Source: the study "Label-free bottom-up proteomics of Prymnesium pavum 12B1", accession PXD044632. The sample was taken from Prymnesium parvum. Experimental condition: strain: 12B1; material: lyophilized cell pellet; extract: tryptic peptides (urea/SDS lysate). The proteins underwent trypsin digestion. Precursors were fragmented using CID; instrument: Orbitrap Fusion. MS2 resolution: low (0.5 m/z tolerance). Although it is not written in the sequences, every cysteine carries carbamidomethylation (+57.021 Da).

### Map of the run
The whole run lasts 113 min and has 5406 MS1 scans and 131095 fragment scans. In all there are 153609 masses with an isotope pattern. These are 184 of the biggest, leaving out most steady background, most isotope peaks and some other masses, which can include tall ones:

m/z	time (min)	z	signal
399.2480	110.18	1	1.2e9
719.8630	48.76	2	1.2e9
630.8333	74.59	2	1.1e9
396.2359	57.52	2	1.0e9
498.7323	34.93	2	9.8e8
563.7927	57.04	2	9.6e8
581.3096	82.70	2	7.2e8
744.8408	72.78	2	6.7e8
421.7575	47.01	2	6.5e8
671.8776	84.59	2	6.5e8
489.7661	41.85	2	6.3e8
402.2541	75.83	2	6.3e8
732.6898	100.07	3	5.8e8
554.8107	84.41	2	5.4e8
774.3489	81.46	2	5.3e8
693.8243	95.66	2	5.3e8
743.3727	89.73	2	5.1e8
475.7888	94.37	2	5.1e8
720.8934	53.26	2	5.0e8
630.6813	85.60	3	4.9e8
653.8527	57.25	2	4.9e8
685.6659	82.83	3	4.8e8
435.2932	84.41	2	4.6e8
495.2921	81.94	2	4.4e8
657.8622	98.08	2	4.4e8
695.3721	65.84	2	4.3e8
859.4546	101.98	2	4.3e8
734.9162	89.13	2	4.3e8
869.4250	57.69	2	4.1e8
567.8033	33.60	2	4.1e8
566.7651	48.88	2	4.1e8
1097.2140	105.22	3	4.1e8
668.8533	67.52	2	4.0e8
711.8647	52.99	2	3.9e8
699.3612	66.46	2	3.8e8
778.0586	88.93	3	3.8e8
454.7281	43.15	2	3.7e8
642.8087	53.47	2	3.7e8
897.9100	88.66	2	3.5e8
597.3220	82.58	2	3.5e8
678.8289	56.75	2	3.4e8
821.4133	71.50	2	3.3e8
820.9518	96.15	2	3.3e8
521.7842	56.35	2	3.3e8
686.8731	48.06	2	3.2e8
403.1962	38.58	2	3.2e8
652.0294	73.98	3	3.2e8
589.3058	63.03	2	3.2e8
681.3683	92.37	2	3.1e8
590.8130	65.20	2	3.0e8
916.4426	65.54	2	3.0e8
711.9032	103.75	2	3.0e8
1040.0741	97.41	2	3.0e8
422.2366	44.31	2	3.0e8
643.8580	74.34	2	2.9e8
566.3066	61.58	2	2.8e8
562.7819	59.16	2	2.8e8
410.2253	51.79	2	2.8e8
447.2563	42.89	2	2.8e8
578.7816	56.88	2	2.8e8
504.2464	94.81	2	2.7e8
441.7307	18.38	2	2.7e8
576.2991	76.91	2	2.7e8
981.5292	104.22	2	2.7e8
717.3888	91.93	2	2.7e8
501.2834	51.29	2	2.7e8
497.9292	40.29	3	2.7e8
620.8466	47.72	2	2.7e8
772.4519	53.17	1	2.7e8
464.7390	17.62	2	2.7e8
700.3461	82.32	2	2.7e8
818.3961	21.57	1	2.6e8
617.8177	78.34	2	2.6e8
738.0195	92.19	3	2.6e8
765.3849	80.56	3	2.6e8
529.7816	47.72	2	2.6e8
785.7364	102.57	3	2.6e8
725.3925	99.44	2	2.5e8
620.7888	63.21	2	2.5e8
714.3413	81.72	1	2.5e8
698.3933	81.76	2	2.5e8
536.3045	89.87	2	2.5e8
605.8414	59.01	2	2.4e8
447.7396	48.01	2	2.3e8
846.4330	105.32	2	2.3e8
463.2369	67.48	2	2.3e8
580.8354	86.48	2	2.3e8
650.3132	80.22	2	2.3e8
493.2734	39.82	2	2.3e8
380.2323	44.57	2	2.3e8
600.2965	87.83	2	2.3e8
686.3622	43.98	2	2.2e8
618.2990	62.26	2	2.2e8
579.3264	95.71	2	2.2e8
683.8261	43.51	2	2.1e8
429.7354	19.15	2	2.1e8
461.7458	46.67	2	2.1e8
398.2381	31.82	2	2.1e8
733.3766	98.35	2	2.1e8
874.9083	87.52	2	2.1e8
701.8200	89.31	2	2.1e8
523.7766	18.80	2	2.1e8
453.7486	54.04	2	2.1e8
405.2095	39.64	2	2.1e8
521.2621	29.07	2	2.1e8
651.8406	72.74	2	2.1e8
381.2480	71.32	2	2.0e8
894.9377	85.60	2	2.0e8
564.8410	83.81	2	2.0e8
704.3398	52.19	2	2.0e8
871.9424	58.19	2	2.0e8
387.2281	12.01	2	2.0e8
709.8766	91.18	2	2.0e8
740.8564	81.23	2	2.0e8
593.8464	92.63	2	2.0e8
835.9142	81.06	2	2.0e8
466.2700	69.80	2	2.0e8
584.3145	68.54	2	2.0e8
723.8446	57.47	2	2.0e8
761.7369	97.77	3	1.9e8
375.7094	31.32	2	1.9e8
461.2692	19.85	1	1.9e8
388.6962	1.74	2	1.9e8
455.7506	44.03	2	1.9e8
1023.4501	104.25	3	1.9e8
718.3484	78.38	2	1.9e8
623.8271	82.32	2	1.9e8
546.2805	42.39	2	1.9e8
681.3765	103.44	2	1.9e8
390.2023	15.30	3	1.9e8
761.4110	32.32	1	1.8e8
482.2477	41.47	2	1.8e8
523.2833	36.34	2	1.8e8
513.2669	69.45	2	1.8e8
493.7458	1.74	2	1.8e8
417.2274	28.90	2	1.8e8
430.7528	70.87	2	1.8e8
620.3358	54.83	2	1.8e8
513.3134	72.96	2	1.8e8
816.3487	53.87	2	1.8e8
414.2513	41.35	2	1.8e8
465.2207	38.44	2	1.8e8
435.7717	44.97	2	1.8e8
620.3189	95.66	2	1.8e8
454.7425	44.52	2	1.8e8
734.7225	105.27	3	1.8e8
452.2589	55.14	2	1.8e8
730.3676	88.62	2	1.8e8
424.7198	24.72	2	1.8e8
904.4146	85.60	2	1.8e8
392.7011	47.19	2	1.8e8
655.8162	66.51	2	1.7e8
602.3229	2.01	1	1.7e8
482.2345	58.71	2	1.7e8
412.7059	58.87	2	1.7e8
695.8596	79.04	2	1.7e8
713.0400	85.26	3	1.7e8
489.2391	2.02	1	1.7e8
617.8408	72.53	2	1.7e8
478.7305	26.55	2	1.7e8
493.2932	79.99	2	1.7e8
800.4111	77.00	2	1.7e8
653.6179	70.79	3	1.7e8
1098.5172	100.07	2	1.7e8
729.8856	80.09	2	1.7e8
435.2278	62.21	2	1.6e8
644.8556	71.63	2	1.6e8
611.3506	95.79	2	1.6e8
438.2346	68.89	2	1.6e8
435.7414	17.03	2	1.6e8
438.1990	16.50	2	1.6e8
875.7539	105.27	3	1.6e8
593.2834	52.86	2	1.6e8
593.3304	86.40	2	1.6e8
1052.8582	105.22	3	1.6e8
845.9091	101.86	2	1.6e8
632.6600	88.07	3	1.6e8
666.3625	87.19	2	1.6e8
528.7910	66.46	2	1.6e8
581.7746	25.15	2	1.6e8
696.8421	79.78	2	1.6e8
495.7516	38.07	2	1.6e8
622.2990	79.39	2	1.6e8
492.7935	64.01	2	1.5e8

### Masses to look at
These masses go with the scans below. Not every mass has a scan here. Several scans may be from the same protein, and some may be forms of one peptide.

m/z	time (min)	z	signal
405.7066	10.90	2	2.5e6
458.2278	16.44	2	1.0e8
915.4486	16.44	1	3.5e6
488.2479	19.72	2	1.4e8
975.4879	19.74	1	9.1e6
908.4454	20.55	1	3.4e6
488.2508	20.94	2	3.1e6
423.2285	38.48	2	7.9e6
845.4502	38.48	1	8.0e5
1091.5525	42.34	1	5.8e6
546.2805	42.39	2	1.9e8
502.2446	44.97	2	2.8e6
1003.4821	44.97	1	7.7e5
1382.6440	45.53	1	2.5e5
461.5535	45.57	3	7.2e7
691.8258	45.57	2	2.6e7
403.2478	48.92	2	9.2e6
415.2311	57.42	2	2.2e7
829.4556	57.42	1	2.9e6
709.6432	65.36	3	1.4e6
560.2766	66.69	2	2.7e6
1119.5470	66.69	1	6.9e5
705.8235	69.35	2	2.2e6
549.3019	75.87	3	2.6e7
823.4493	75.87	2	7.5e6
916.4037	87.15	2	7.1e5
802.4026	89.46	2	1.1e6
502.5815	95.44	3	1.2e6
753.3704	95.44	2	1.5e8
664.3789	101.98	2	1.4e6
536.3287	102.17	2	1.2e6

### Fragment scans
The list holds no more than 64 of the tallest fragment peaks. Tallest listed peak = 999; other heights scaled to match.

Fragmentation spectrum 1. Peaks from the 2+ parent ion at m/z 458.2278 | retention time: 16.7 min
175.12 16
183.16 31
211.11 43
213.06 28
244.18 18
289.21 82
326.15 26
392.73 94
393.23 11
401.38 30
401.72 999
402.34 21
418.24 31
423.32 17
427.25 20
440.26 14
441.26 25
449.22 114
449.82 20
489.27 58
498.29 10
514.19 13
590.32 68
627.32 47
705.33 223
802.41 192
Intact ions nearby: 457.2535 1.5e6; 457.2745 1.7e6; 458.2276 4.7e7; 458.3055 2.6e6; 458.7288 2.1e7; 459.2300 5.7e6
Interpretation: IPDTAENR - 0.99
Annotation: 175.12 [y_1]; 183.16 [a_2]; 211.11 [b_2]; 289.21 [y_2]; 326.15 [b_3]; 392.73 [y_7-H2O^2+]; 401.72 [y_7^2+]; 418.24 [y_3]; 427.25 [b_4]; 449.22 [parent-H2O^2+]; 489.27 [y_4]; 498.29 [b_5]; 590.32 [y_5]; 627.32 [b_6]; 705.33 [y_6]; 802.41 [y_7]

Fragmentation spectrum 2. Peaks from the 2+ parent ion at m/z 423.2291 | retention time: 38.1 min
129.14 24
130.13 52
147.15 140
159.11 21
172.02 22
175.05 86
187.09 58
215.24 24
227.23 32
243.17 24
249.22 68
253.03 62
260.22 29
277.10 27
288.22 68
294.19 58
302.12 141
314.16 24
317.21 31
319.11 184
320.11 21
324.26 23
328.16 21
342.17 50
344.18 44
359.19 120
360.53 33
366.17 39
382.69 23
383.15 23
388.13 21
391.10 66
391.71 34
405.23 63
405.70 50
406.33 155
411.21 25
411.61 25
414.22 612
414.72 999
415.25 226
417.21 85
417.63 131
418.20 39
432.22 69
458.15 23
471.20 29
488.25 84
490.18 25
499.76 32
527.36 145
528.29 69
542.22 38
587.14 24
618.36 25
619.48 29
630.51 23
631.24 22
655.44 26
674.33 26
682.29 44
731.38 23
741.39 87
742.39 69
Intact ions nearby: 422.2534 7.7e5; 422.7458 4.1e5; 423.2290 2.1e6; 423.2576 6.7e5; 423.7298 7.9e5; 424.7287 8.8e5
Interpretation: NGM[Oxidation]IPGIK - 0.99
Annotation: 129.14 [y_1-H2O]; 130.13 [y_1-NH3]; 147.15 [y_1]; 172.02 [b_2]; 243.17 [y_2-NH3]; 260.22 [y_2]; 302.12 [b_3-NH3]; 317.21 [y_3]; 319.11 [b_3]; 414.72 [parent-H2O^2+]; 432.22 [b_4]; 527.36 [y_5]; 528.29 [y_5 isotope]; 674.33 [y_6]; 682.29 [b_7-NH3]; 731.38 [y_7]

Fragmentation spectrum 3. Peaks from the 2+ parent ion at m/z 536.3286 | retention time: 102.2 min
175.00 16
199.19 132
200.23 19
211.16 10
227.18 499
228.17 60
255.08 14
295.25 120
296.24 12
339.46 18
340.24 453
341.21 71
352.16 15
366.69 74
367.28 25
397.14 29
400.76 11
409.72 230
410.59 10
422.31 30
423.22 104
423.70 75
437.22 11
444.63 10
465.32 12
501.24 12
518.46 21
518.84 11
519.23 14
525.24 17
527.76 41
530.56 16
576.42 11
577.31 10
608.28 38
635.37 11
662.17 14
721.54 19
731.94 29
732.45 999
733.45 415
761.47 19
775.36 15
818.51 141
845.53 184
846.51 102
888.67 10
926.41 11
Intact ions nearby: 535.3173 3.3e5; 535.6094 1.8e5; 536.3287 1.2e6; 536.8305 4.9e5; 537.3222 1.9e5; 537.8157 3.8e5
Interpretation: LLIPVFVDR - 0.95
Annotation: 199.19 [a_2]; 227.18 [b_2]; 340.24 [b_3]; 366.69 [y_6^2+]; 423.22 [y_7^2+]; 518.46 [b_5-H2O]; 732.45 [y_6]; 733.45 [y_6 isotope]; 845.53 [y_7]; 846.51 [y_7 isotope]

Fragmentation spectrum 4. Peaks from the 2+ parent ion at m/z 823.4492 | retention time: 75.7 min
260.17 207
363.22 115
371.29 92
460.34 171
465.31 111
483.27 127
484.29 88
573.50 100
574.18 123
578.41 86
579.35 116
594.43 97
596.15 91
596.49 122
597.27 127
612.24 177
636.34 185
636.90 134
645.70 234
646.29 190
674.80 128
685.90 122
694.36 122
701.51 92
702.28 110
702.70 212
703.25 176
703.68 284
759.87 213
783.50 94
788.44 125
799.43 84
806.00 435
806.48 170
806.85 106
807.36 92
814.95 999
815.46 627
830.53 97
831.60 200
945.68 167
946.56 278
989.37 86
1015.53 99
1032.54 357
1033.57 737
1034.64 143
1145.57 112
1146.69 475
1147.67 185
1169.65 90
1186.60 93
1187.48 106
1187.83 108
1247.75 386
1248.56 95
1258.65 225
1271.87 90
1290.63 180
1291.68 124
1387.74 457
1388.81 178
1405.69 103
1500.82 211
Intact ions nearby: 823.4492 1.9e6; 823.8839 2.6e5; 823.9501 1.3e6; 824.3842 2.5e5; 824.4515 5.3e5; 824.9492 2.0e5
Interpretation: AGLGTTLSDEKLAELK - 0.99
Annotation: 260.17 [y_2]; 371.29 [y_3-H2O]; 460.34 [y_4]; 483.27 [b_6-H2O]; 573.50 [y_5 or y_10^2+]; 701.51 [y_6 or b_8]; 830.53 [y_7]; 945.68 [y_8 or b_10]; 1015.53 [y_9-NH3]; 1032.54 [y_9]; 1145.57 [y_10]; 1169.65 [b_12-NH3]; 1186.60 [b_12]; 1387.74 [y_13-NH3]; 1388.81 [y_13-NH3 isotope]; 1500.82 [y_14-NH3]

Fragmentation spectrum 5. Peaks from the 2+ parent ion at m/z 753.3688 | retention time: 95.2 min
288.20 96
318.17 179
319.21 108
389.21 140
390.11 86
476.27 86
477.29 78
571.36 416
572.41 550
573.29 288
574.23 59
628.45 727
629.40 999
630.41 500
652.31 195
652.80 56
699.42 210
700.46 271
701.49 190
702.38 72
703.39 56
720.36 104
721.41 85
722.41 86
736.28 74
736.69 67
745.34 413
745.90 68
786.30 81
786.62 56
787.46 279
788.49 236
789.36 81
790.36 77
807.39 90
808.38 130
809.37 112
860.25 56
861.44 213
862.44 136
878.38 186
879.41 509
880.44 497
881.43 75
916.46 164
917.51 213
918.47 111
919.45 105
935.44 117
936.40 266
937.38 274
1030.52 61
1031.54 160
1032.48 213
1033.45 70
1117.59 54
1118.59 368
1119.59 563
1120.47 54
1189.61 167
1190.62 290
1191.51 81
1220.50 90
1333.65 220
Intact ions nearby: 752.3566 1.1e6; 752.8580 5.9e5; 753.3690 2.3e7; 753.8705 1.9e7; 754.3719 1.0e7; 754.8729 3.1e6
Interpretation: GFLASDESAGPWLR - 0.99
Annotation: 288.20 [y_2]; 318.17 [b_3]; 389.21 [b_4]; 476.27 [b_5]; 571.36 [y_4]; 628.45 [y_5]; 699.42 [y_6]; 720.36 [b_7]; 745.34 [parent-NH3^2+]; 786.30 [y_7]; 807.39 [b_8]; 878.38 [b_9]; 917.51 [b_10-H2O]; 918.47 [b_10-H2O isotope]; 935.44 [b_10]; 1030.52 [y_9]; 1032.48 [b_11]; 1033.45 [b_11 isotope]; 1117.59 [y_10]; 1190.62 [a_12]

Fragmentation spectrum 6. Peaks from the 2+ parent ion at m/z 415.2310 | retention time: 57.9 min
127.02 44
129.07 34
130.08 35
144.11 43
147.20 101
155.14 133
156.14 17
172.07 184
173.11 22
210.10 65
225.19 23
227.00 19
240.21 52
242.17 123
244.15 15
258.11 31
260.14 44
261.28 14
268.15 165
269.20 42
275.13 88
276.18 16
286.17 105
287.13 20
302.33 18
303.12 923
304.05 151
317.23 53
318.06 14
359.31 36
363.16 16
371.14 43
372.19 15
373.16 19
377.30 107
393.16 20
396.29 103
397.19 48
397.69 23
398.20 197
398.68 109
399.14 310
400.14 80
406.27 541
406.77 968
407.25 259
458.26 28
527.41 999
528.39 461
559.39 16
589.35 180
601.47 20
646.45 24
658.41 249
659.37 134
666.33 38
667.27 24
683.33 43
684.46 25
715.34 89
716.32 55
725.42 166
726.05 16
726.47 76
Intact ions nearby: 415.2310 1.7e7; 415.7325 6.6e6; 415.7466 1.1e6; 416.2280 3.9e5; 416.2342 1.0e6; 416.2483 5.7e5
Against scan 2, this peptide measures about 16.00 Da lighter. Shared peaks include scan 2's b_2, y_1, y_2, y_3 and y_5. Shifted by that mass: that scan's b_3 to 303.12, y_6 to 658.41, y_7 to 715.34.
Interpretation: NGMIPGIK - 0.99
Annotation: 129.07 [y_1-H2O]; 130.08 [y_1-NH3]; 144.11 [a_2]; 147.20 [y_1]; 155.14 [b_2-NH3]; 172.07 [b_2]; 242.17 [y_2-H2O]; 260.14 [y_2]; 275.13 [a_3]; 286.17 [b_3-NH3]; 303.12 [b_3]; 317.23 [y_3]; 396.29 [y_4-H2O]; 398.20 [b_4-H2O]; 399.14 [b_4-NH3]; 400.14 [b_4-NH3 isotope]; 406.27 [parent-H2O^2+]; 527.41 [y_5]; 528.39 [y_5 isotope]; 658.41 [y_6]; 659.37 [y_6 isotope]; 666.33 [b_7-NH3]; 683.33 [b_7]; 715.34 [y_7]

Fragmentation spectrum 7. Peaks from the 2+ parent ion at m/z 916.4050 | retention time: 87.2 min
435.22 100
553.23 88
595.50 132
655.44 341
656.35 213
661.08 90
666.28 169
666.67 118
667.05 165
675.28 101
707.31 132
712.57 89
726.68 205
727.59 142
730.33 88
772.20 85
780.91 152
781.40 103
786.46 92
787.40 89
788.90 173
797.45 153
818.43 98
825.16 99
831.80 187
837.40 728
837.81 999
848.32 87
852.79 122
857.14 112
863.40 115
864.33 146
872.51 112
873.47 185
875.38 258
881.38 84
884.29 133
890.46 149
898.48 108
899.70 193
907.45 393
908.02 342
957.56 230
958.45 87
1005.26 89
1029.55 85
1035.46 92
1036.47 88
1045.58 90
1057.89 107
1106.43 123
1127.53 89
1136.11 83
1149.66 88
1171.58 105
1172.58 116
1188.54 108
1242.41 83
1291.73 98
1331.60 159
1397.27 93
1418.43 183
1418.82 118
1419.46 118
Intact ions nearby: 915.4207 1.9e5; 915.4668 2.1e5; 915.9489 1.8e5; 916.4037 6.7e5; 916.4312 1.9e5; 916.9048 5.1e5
Interpretation: ASPSASCDVCAAGYFLR - 0.99
Annotation: 435.22 [y_3]; 655.44 [y_5]; 666.28 [y_11^2+]; 788.90 [y_14^2+]; 797.45 [y_7]; 837.81 [y_15^2+]; 875.38 [b_9]; 907.45 [parent-H2O^2+]; 957.56 [y_8]; 958.45 [y_8 isotope]; 1035.46 [b_10]; 1106.43 [b_11]; 1171.58 [y_10]; 1331.60 [y_11]; 1418.82 [y_12]

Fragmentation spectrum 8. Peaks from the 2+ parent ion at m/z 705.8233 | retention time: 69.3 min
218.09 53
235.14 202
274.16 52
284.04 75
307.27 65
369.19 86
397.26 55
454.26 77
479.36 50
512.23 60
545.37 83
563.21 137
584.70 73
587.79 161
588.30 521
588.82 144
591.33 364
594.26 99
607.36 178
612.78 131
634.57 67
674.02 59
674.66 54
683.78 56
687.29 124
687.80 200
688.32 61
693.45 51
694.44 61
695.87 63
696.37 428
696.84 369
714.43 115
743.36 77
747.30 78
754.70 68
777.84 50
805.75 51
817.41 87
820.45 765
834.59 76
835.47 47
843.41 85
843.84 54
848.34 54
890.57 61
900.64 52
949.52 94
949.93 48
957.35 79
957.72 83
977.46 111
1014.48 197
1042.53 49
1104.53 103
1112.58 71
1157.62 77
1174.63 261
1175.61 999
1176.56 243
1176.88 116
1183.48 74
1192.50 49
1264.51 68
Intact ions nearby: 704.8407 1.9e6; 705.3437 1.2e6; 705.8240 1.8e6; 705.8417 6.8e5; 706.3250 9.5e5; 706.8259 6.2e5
Interpretation: [Formyl]-TGPLGHPETWCK - 0.85
Annotation: 284.04 [b_3]; 307.27 [y_2]; 369.19 [a_4]; 397.26 [b_4]; 454.26 [b_5]; 479.36 [y_7^2+]; 591.33 [b_6]; 594.26 [y_4]; 612.78 [y_10^2+]; 688.32 [b_7]; 696.37 [parent-H2O^2+]; 817.41 [b_8]; 820.45 [y_6]; 1014.48 [y_8]; 1104.53 [b_10]

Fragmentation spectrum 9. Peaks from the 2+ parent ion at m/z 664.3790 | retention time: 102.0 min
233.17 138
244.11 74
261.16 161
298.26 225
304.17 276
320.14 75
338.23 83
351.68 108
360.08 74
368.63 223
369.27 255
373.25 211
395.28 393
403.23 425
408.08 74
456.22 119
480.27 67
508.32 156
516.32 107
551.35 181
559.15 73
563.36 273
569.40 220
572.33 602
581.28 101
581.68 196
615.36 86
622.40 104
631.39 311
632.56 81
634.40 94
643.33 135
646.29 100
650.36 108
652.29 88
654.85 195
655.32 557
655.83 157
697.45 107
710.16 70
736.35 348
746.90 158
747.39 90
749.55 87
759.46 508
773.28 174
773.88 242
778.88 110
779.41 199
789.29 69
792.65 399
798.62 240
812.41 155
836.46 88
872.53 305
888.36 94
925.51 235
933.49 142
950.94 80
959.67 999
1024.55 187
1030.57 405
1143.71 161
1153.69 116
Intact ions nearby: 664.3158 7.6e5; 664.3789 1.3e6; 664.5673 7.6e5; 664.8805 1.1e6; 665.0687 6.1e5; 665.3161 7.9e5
Interpretation: AILASLQDIVER - 0.99
Annotation: 298.26 [b_3]; 304.17 [y_2]; 369.27 [b_4]; 403.23 [y_3]; 456.22 [b_5]; 480.27 [y_8^2+]; 516.32 [y_4]; 551.35 [b_6-H2O]; 569.40 [b_6]; 572.33 [y_10^2+]; 631.39 [y_5]; 632.56 [y_5 isotope]; 655.32 [parent-H2O^2+]; 697.45 [b_7]; 759.46 [y_6]; 812.41 [b_8]; 872.53 [y_7]; 925.51 [b_9]; 959.67 [y_8]; 1024.55 [b_10]; 1030.57 [y_9]; 1143.71 [y_10]; 1153.69 [b_11]

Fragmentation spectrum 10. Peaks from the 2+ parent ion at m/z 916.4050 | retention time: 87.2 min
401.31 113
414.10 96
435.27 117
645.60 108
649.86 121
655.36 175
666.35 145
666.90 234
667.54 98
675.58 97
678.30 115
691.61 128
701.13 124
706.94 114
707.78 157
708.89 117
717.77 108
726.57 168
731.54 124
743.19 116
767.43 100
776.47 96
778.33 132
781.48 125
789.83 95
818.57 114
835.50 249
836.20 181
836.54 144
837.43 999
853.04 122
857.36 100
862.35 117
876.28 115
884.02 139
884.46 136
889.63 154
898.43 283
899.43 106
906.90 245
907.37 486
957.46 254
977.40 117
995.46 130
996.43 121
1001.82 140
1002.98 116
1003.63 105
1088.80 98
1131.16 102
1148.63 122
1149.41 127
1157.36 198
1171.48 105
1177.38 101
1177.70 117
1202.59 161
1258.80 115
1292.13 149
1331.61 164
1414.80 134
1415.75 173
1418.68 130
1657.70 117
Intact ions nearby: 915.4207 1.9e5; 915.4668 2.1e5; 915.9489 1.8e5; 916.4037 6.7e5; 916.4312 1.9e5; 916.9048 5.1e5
The same precursor as scan 7 and at about the same time. The peaks in common include that scan's y_3, y_5, y_8, y_10, y_11, y_11^2+, y_12 and y_15^2+.
Interpretation: ASPSASCDVCAAGYFLR - 0.99
Annotation: 414.10 [b_5]; 435.27 [y_3]; 655.36 [y_5]; 666.35 [y_11^2+]; 837.43 [y_15^2+]; 857.36 [b_9-H2O]; 907.37 [parent-H2O^2+]; 957.46 [y_8]; 1171.48 [y_10]; 1177.38 [b_12]; 1331.61 [y_11]; 1418.68 [y_12]; 1657.70 [b_16]

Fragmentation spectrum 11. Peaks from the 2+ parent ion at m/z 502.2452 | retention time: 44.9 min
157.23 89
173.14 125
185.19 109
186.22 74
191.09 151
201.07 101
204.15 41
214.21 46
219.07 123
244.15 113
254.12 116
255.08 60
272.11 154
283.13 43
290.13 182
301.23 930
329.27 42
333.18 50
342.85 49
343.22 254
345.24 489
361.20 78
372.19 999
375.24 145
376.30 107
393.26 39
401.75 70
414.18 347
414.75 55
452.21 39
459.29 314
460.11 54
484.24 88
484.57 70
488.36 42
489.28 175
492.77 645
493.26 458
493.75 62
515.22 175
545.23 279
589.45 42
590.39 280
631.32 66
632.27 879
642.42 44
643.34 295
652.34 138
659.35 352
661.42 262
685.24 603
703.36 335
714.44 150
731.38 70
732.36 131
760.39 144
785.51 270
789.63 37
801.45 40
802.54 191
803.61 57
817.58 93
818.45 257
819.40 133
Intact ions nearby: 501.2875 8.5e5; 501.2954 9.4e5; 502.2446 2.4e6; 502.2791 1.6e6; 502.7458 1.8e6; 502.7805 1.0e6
Interpretation: [Formyl]-ATAAAMSAPGK - 0.90
Annotation: 173.14 [a_2]; 201.07 [b_2]; 204.15 [y_2]; 244.15 [a_3]; 254.12 [b_3-H2O]; 272.11 [b_3]; 283.13 [y_3-H2O]; 301.23 [y_3]; 343.22 [b_4]; 372.19 [y_4]; 414.18 [b_5]; 459.29 [y_5]; 460.11 [y_5 isotope]; 492.77 [parent-H2O^2+]; 545.23 [b_6]; 590.39 [y_6]; 632.27 [b_7]; 643.34 [y_7-H2O]; 661.42 [y_7]; 703.36 [b_8]; 714.44 [y_8-H2O]; 732.36 [y_8]

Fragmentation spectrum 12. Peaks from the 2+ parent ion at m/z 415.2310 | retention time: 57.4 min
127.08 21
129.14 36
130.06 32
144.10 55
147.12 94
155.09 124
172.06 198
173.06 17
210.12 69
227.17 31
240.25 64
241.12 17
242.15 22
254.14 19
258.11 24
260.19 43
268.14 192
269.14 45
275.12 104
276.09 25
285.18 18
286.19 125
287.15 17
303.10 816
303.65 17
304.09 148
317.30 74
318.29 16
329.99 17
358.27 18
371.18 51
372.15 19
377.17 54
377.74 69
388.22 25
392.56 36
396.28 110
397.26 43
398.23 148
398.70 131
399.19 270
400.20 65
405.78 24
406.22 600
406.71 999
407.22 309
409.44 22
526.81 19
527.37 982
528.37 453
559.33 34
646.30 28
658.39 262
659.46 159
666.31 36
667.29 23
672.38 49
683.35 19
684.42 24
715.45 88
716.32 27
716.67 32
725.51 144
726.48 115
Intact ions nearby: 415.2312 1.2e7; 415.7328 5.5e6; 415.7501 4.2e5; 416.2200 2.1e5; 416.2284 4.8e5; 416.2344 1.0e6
Same precursor as scan 6. Shared peaks include that scan's b_3, b_7, y_1, y_2, y_3, y_5, y_6 and y_7.
Interpretation: NGMIPGIK - 0.99
Annotation: 129.14 [y_1-H2O]; 144.10 [a_2]; 147.12 [y_1]; 155.09 [b_2-NH3]; 172.06 [b_2]; 242.15 [y_2-H2O]; 260.19 [y_2]; 275.12 [a_3]; 286.19 [b_3-NH3]; 303.10 [b_3]; 317.30 [y_3]; 388.22 [a_4]; 396.28 [y_4-H2O]; 398.23 [b_4-H2O]; 399.19 [b_4-NH3]; 400.20 [b_4-NH3 isotope]; 406.71 [parent-H2O^2+]; 527.37 [y_5]; 528.37 [y_5 isotope]; 658.39 [y_6]; 666.31 [b_7-NH3]; 683.35 [b_7]; 715.45 [y_7]; 716.32 [y_7 isotope]

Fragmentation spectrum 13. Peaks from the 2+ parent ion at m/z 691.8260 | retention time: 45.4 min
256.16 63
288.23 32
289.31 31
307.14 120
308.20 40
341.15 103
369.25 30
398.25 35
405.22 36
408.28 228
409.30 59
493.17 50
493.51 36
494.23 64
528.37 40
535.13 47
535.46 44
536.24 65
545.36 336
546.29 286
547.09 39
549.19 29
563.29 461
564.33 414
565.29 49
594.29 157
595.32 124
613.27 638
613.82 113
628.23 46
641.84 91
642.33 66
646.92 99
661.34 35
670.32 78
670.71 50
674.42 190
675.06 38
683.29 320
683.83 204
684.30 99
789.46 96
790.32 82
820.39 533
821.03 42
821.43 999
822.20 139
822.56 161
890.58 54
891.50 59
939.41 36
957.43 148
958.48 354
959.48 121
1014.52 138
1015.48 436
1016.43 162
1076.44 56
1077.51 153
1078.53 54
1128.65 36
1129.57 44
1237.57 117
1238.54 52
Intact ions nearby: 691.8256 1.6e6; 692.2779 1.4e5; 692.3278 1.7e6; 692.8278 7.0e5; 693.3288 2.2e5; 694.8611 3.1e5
Against scan 8, this peptide measures about 27.99 Da lighter. Shared peaks include that scan's y_2, y_4, y_6, y_8 and y_10^2+. Shifted by that mass: scan 8's b_3 to 256.16, b_4 to 369.25, b_6 to 563.29, b_8 to 789.46, b_10 to 1076.44.
Interpretation: TGPLGHPETWCK - 0.99
Annotation: 256.16 [b_3]; 307.14 [y_2]; 341.15 [a_4]; 369.25 [b_4]; 398.25 [a_5]; 408.28 [b_5-H2O]; 409.30 [b_5-H2O isotope]; 493.17 [y_3]; 545.36 [b_6-H2O]; 563.29 [b_6]; 594.29 [y_4]; 613.27 [y_10^2+]; 642.33 [b_7-H2O]; 683.29 [parent-H2O^2+]; 789.46 [b_8]; 820.39 [y_6]; 890.58 [b_9]; 939.41 [y_7-H2O]; 957.43 [y_7]; 1014.52 [y_8]; 1076.44 [b_10]

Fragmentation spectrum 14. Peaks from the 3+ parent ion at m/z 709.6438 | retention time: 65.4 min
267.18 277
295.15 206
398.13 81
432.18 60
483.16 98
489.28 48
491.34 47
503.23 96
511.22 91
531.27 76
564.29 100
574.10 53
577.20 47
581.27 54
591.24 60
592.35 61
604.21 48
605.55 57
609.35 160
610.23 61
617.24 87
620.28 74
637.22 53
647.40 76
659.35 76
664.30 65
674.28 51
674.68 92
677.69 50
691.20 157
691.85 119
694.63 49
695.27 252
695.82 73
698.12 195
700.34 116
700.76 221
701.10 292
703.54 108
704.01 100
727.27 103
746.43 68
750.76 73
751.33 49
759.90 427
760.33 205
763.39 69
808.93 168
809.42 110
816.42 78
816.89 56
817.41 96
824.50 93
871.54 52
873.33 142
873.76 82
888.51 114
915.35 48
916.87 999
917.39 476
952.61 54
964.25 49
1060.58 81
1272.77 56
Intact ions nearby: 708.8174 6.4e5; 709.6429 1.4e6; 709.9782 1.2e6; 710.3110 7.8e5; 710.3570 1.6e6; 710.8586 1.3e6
Interpretation: FFSNIEGVCSDCPAHTSAK - 0.90
Annotation: 267.18 [a_2]; 295.15 [b_2]; 581.27 [a_5]; 591.24 [b_5-H2O]; 592.35 [b_5-NH3]; 609.35 [b_5]; 610.23 [b_5 isotope]; 617.24 [y_11^2+]; 695.27 [y_13^2+]; 704.01 [parent-H2O^3+]; 759.90 [y_14^2+]; 816.42 [y_15^2+]; 871.54 [y_8]; 873.33 [y_16^2+]; 916.87 [y_17^2+]

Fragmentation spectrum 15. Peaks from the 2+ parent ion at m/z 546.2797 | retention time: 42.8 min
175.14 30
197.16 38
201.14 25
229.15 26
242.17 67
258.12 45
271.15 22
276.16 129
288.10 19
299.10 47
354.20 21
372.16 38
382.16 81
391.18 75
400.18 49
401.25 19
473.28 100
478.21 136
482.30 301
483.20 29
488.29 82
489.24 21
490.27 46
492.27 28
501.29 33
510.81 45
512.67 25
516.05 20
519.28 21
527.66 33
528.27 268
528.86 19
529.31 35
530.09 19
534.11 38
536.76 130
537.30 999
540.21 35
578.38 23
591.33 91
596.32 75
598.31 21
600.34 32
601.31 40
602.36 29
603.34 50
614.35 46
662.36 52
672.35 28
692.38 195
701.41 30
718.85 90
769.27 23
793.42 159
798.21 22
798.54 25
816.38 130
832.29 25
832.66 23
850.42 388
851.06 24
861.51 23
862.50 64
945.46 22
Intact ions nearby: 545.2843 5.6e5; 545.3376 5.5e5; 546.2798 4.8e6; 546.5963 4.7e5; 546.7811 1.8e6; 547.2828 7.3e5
Against scan 4, this peptide measures about 554.34 Da lighter. Shifted by that mass: scan 4's y_7 to 276.16 (y_2 here), y_9 to 478.21 (y_4 here), y_10 to 591.33 (y_5 here).
Interpretation: AGLGTTLSDEK - 0.99
Annotation: 242.17 [b_3]; 258.12 [y_2-H2O]; 271.15 [a_4]; 276.16 [y_2]; 299.10 [b_4]; 382.16 [b_5-H2O]; 391.18 [y_3]; 400.18 [b_5]; 473.28 [a_6 or y_9-H2O^2+]; 478.21 [y_4]; 482.30 [y_9^2+]; 501.29 [b_6]; 510.81 [y_10^2+]; 537.30 [parent-H2O^2+]; 591.33 [y_5]; 596.32 [b_7-H2O]; 614.35 [b_7]; 692.38 [y_6]; 701.41 [b_8]; 793.42 [y_7]; 816.38 [b_9]; 850.42 [y_8]

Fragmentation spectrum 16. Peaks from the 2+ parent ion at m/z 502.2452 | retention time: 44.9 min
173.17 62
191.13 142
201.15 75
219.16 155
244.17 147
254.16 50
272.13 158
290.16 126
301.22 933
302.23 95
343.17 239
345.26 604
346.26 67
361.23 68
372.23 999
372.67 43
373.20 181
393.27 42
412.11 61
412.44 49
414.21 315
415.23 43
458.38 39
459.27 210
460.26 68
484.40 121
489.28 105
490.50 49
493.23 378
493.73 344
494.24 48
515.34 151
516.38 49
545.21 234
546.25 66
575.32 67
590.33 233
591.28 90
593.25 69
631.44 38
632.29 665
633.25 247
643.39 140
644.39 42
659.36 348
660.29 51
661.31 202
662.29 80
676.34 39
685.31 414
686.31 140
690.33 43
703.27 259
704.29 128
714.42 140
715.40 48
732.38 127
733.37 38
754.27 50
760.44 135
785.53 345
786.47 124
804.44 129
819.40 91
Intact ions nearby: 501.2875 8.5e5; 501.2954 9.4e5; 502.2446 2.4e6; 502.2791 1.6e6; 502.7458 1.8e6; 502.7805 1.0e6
Same precursor as scan 11 and at about the same time. Recurring here: that scan's b_7, b_8, y_3, y_4, y_5, y_6, y_7 and y_8.
Interpretation: [Formyl]-ATAAAMSAPGK - 0.90
Annotation: 173.17 [a_2]; 201.15 [b_2]; 244.17 [a_3]; 254.16 [b_3-H2O]; 272.13 [b_3]; 301.22 [y_3]; 343.17 [b_4]; 372.23 [y_4]; 414.21 [b_5]; 415.23 [b_5 isotope]; 459.27 [y_5]; 460.26 [y_5 isotope]; 493.23 [parent-H2O^2+]; 545.21 [b_6]; 546.25 [b_6 isotope]; 590.33 [y_6]; 591.28 [y_6 isotope]; 632.29 [b_7]; 633.25 [b_7 isotope]; 661.31 [y_7]; 662.29 [y_7 isotope]; 685.31 [b_8-H2O]; 686.31 [b_8-H2O isotope]; 703.27 [b_8]; 704.29 [b_8 isotope]; 732.38 [y_8]; 733.37 [y_8 isotope]

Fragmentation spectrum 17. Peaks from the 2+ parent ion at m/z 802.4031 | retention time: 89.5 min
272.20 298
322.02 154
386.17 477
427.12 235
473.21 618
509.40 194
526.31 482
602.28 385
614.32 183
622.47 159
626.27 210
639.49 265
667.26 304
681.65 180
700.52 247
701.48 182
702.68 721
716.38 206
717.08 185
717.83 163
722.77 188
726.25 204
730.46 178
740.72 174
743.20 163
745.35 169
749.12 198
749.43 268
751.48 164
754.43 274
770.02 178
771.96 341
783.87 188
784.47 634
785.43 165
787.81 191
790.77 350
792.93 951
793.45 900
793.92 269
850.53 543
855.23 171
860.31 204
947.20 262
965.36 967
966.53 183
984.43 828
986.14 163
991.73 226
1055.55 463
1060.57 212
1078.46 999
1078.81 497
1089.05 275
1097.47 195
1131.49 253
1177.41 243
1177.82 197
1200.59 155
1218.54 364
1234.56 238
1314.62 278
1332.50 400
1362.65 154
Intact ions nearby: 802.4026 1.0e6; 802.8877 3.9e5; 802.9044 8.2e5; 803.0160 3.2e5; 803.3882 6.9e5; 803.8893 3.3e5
Interpretation: AAVNAVLDTFESNPR - 0.99
Annotation: 272.20 [y_2]; 386.17 [y_3]; 427.12 [b_5]; 473.21 [y_4]; 509.40 [b_6-NH3]; 526.31 [b_6]; 602.28 [y_5]; 622.47 [b_7-NH3]; 639.49 [b_7]; 749.43 [y_6]; 754.43 [b_8]; 792.93 [parent-H2O^2+]; 850.53 [y_7]; 965.36 [y_8]; 966.53 [y_8 isotope]; 984.43 [b_10-H2O]; 1060.57 [y_9-H2O]; 1078.46 [y_9]; 1131.49 [b_11]; 1177.41 [y_10]; 1200.59 [b_12-H2O]; 1218.54 [b_12]; 1314.62 [b_13-H2O]; 1332.50 [b_13]; 1362.65 [y_12]

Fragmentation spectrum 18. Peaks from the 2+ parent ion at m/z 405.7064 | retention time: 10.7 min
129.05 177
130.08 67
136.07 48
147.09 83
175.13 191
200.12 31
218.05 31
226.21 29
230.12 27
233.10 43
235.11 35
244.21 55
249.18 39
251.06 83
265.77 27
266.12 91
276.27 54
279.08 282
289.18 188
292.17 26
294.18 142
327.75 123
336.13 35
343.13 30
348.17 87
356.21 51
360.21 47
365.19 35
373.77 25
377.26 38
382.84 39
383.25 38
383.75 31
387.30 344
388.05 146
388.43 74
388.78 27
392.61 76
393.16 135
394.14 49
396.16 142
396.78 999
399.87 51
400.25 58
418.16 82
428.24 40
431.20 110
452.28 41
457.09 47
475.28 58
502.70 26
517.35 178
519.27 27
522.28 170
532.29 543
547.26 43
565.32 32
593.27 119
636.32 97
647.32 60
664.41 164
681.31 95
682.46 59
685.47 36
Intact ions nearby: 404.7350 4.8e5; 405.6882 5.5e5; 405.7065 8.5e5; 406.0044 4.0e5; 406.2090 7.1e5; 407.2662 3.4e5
Interpretation: [Formyl]-AGHVEAAK - 0.90
Annotation: 129.05 [a_2]; 147.09 [y_1]; 200.12 [y_2-H2O]; 266.12 [a_3]; 289.18 [y_3]; 294.18 [b_3]; 327.75 [y_6^2+]; 365.19 [a_4]; 393.16 [b_4]; 394.14 [b_4 isotope]; 396.78 [parent-H2O^2+]; 400.25 [y_4-H2O]; 418.16 [y_4]; 517.35 [y_5]; 522.28 [b_5]; 565.32 [a_6]; 593.27 [b_6]; 636.32 [y_6-H2O or a_7]; 664.41 [b_7]

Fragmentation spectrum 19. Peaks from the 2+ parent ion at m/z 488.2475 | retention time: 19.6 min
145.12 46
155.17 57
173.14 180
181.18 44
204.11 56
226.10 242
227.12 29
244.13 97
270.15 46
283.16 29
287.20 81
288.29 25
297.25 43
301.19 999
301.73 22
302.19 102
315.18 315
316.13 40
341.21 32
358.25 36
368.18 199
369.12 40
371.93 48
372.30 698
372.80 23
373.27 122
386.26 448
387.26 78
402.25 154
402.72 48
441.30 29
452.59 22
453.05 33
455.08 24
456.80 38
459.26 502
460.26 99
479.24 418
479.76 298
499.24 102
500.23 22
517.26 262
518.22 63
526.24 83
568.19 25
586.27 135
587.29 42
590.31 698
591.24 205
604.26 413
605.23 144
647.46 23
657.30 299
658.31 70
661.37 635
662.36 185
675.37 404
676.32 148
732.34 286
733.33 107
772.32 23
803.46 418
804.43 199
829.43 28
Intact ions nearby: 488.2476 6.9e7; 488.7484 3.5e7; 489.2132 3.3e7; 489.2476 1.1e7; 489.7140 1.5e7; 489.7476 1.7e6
Compared with scan 11, this peptide measures about 28.00 Da lighter. Shared peaks include scan 11's y_2, y_3, y_4, y_5, y_6, y_7 and y_8. Moved by the same mass: scan 11's b_2 to 173.14, b_3 to 244.13, b_4 to 315.18, b_5 to 386.26, b_6 to 517.26.
Interpretation: ATAAAMSAPGK - 0.99
Annotation: 145.12 [a_2]; 155.17 [b_2-H2O]; 173.14 [b_2]; 204.11 [y_2]; 226.10 [b_3-H2O]; 244.13 [b_3]; 283.16 [y_3-H2O]; 287.20 [a_4]; 297.25 [b_4-H2O]; 301.19 [y_3]; 315.18 [b_4]; 368.18 [b_5-H2O]; 369.12 [b_5-H2O isotope]; 372.30 [y_4]; 386.26 [b_5]; 387.26 [b_5 isotope]; 402.25 [y_9^2+]; 441.30 [y_5-H2O]; 459.26 [y_5]; 460.26 [y_5 isotope]; 479.24 [parent-H2O^2+]; 499.24 [b_6-H2O]; 500.23 [b_6-H2O isotope]; 517.26 [b_6]; 518.22 [b_6 isotope]; 586.27 [b_7-H2O]; 587.29 [b_7-H2O isotope]; 590.31 [y_6]; 591.24 [y_6 isotope]; 604.26 [b_7]; 605.23 [b_7 isotope]; 657.30 [b_8-H2O]; 658.31 [b_8-H2O isotope]; 661.37 [y_7]; 662.36 [y_7 isotope]; 675.37 [b_8]; 676.32 [b_8 isotope]; 732.34 [y_8]; 733.33 [y_8 isotope]; 772.32 [b_9]; 803.46 [y_9]; 804.43 [y_9 isotope]; 829.43 [b_10]

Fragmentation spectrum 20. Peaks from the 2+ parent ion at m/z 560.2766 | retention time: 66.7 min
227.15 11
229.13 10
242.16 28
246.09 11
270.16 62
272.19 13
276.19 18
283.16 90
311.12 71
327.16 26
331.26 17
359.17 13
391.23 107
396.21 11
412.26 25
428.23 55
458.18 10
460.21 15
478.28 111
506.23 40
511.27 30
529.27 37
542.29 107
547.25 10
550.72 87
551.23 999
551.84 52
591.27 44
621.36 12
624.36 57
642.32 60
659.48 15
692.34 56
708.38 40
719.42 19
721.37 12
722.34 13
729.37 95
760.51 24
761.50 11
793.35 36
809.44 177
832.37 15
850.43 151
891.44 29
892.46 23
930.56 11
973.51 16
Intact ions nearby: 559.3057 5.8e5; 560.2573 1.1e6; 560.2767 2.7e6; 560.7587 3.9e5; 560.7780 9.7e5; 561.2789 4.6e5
Against scan 15, this peptide measures about 27.99 Da heavier. Shared peaks include that scan's y_2, y_3, y_4, y_5, y_6, y_7 and y_8. Shifted by that mass: scan 15's b_3 to 270.16, b_4 to 327.16, b_5 to 428.23, b_6 to 529.27, b_7 to 642.32.
Interpretation: [Formyl]-AGLGTTLSDEK - 0.85
Annotation: 242.16 [a_3]; 270.16 [b_3]; 276.19 [y_2]; 327.16 [b_4]; 391.23 [y_3]; 428.23 [b_5]; 478.28 [y_4]; 511.27 [b_6-H2O]; 529.27 [b_6]; 551.23 [parent-H2O^2+]; 591.27 [y_5]; 624.36 [b_7-H2O]; 642.32 [b_7]; 692.34 [y_6]; 729.37 [b_8]; 793.35 [y_7]; 850.43 [y_8]

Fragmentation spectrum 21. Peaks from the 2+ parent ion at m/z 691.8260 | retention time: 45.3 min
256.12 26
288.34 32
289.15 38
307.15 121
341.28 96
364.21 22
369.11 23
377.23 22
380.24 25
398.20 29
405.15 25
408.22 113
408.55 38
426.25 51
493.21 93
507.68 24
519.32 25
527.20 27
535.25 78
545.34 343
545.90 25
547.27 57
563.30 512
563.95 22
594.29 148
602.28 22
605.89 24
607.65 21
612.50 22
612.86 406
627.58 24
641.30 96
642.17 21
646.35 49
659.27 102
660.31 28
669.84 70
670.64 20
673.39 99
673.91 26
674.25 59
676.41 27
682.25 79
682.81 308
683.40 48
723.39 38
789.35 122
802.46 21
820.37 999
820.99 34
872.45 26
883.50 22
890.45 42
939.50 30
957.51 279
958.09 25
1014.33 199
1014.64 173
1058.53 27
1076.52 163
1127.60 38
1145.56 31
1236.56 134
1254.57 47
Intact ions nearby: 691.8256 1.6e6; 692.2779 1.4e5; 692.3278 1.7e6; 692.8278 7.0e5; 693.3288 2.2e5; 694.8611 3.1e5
Same precursor as scan 13 and at about the same time. Shared peaks include scan 13's b_10, y_2, y_3, y_4, y_6, y_7, y_8 and y_10^2+.
Interpretation: TGPLGHPETWCK - 0.99
Annotation: 256.12 [b_3]; 289.15 [y_2-H2O]; 307.15 [y_2]; 341.28 [a_4]; 369.11 [b_4]; 398.20 [a_5]; 408.22 [b_5-H2O]; 426.25 [b_5]; 493.21 [y_3]; 545.34 [b_6-H2O]; 563.30 [b_6]; 594.29 [y_4]; 612.86 [y_10^2+]; 641.30 [y_11^2+]; 660.31 [b_7]; 682.81 [parent-H2O^2+]; 723.39 [y_5]; 789.35 [b_8]; 802.46 [y_6-H2O]; 820.37 [y_6]; 872.45 [b_9-H2O]; 890.45 [b_9]; 939.50 [y_7-H2O]; 957.51 [y_7]; 1014.33 [y_8]; 1058.53 [b_10-H2O]; 1076.52 [b_10]; 1127.60 [y_9]; 1236.56 [b_11]

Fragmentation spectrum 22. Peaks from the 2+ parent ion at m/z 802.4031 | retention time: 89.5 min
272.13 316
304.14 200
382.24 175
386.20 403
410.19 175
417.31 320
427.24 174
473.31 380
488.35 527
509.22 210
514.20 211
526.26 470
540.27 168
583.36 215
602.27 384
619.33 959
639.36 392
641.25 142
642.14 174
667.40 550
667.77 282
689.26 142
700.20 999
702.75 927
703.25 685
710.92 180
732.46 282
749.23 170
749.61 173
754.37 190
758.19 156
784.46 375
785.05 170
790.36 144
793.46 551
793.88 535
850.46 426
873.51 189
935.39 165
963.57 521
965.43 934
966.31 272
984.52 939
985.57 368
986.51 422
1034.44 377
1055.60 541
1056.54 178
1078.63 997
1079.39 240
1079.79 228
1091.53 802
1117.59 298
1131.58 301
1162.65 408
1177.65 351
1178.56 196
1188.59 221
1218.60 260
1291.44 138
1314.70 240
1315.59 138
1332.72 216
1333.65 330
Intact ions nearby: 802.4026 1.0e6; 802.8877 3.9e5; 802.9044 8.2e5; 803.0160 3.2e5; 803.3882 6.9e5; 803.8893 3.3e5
The same precursor as scan 17 and at about the same time. Shared peaks include that scan's y_3, y_4, y_5, y_6, y_7, y_8, y_9 and y_10.
Interpretation: AAVNAVLDTFESNPR - 0.99
Annotation: 272.13 [y_2]; 386.20 [y_3]; 410.19 [b_5-NH3]; 427.24 [b_5]; 473.31 [y_4]; 509.22 [b_6-NH3]; 526.26 [b_6]; 602.27 [y_5]; 639.36 [b_7]; 749.23 [y_6]; 754.37 [b_8]; 793.46 [parent-H2O^2+]; 850.46 [y_7]; 965.43 [y_8]; 966.31 [y_8 isotope]; 984.52 [b_10-H2O]; 985.57 [b_10-H2O isotope]; 1078.63 [y_9]; 1131.58 [b_11]; 1177.65 [y_10]; 1178.56 [y_10 isotope]; 1218.60 [b_12]; 1314.70 [b_13-H2O]; 1332.72 [b_13]

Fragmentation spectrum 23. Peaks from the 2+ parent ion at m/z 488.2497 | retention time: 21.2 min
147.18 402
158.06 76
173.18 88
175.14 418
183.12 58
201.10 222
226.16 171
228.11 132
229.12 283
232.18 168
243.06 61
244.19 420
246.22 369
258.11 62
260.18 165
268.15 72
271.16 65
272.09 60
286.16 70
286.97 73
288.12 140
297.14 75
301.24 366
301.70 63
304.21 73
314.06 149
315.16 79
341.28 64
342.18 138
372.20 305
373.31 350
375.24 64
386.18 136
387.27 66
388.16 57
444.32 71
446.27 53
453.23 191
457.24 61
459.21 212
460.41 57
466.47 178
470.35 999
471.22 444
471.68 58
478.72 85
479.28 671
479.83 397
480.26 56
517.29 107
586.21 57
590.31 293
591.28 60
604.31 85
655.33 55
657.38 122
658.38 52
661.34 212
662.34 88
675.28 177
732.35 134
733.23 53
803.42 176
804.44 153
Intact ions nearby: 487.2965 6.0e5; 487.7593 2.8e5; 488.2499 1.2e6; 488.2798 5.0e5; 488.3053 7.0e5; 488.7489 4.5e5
Same precursor as scan 19, but 2 min later. The peaks in common include scan 19's b_8, y_3, y_4, y_5, y_6, y_7, y_8 and y_9.
Interpretation: ATAAAMSAPGK - 0.99
Annotation: 147.18 [y_1]; 173.18 [b_2]; 226.16 [b_3-H2O]; 244.19 [b_3]; 297.14 [b_4-H2O]; 301.24 [y_3]; 315.16 [b_4]; 372.20 [y_4]; 386.18 [b_5]; 459.21 [y_5]; 460.41 [y_5 isotope]; 479.28 [parent-H2O^2+]; 517.29 [b_6]; 586.21 [b_7-H2O]; 590.31 [y_6]; 591.28 [y_6 isotope]; 604.31 [b_7]; 657.38 [b_8-H2O]; 658.38 [b_8-H2O isotope]; 661.34 [y_7]; 662.34 [y_7 isotope]; 675.28 [b_8]; 732.35 [y_8]; 733.23 [y_8 isotope]; 803.42 [y_9]

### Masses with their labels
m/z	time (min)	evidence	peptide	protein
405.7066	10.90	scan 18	[Formyl]-AGHVEAAK	fructose-bisphosphate aldolase (A0AB34IAX9)
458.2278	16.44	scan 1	IPDTAENR	fructose-bisphosphate aldolase (A0AB34IAX9)
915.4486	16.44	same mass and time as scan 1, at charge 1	IPDTAENR	fructose-bisphosphate aldolase (A0AB34IAX9)
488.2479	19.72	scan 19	ATAAAMSAPGK	fructose-bisphosphate aldolase (A0AB34IAX9)
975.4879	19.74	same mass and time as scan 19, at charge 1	ATAAAMSAPGK	fructose-bisphosphate aldolase (A0AB34IAX9)
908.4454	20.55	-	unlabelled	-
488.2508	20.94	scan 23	ATAAAMSAPGK	fructose-bisphosphate aldolase (A0AB34IAX9)
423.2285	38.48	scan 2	NGM[Oxidation]IPGIK	fructose-bisphosphate aldolase (A0AB34IAX9)
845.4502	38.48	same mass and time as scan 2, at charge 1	NGM[Oxidation]IPGIK	fructose-bisphosphate aldolase (A0AB34IAX9)
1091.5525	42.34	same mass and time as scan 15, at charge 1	AGLGTTLSDEK	fructose-bisphosphate aldolase (A0AB34IAX9)
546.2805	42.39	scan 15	AGLGTTLSDEK	fructose-bisphosphate aldolase (A0AB34IAX9)
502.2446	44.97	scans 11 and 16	[Formyl]-ATAAAMSAPGK	fructose-bisphosphate aldolase (A0AB34IAX9)
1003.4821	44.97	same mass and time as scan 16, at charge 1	[Formyl]-ATAAAMSAPGK	fructose-bisphosphate aldolase (A0AB34IAX9)
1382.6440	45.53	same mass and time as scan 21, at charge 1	TGPLGHPETWCK	fructose-bisphosphate aldolase (A0AB34IAX9)
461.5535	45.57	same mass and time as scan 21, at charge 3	TGPLGHPETWCK	fructose-bisphosphate aldolase (A0AB34IAX9)
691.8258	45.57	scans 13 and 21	TGPLGHPETWCK	fructose-bisphosphate aldolase (A0AB34IAX9)
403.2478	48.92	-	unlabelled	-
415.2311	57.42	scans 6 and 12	NGMIPGIK	fructose-bisphosphate aldolase (A0AB34IAX9)
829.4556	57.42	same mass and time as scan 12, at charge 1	NGMIPGIK	fructose-bisphosphate aldolase (A0AB34IAX9)
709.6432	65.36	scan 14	FFSNIEGVCSDCPAHTSAK	TIR domain-containing protein (A0AB34J0N1)
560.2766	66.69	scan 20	[Formyl]-AGLGTTLSDEK	fructose-bisphosphate aldolase (A0AB34IAX9)
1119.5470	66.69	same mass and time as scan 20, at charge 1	[Formyl]-AGLGTTLSDEK	fructose-bisphosphate aldolase (A0AB34IAX9)
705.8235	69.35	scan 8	[Formyl]-TGPLGHPETWCK	fructose-bisphosphate aldolase (A0AB34IAX9)
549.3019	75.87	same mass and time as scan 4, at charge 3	AGLGTTLSDEKLAELK	fructose-bisphosphate aldolase (A0AB34IAX9)
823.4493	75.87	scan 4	AGLGTTLSDEKLAELK	fructose-bisphosphate aldolase (A0AB34IAX9)
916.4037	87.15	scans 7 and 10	ASPSASCDVCAAGYFLR	TIR domain-containing protein (A0AB34J0N1)
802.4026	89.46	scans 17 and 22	AAVNAVLDTFESNPR	TIR domain-containing protein (A0AB34J0N1)
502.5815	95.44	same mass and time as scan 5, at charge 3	GFLASDESAGPWLR	fructose-bisphosphate aldolase (A0AB34IAX9)
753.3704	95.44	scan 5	GFLASDESAGPWLR	fructose-bisphosphate aldolase (A0AB34IAX9)
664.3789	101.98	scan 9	AILASLQDIVER	TIR domain-containing protein (A0AB34J0N1)
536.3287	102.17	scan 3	LLIPVFVDR	TIR domain-containing protein (A0AB34J0N1)

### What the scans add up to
- Scans 1, 2, 4, 5, 6, 8, 11, 12, 13, 15, 16, 18, 19, 20, 21 and 23: 8 peptides of fructose-bisphosphate aldolase (AB1Y20_017193, A0AB34IAX9). These scans cover residues 6-62, 106-113 and 128-139 of its 381 residues.
- Scans 3, 7, 9, 10, 14, 17 and 22: 5 peptides of TIR domain-containing protein (AB1Y20_005755, A0AB34J0N1). These scans cover residues 412-447, 1135-1149, 1160-1171 and 1530-1538 of its 1665 residues.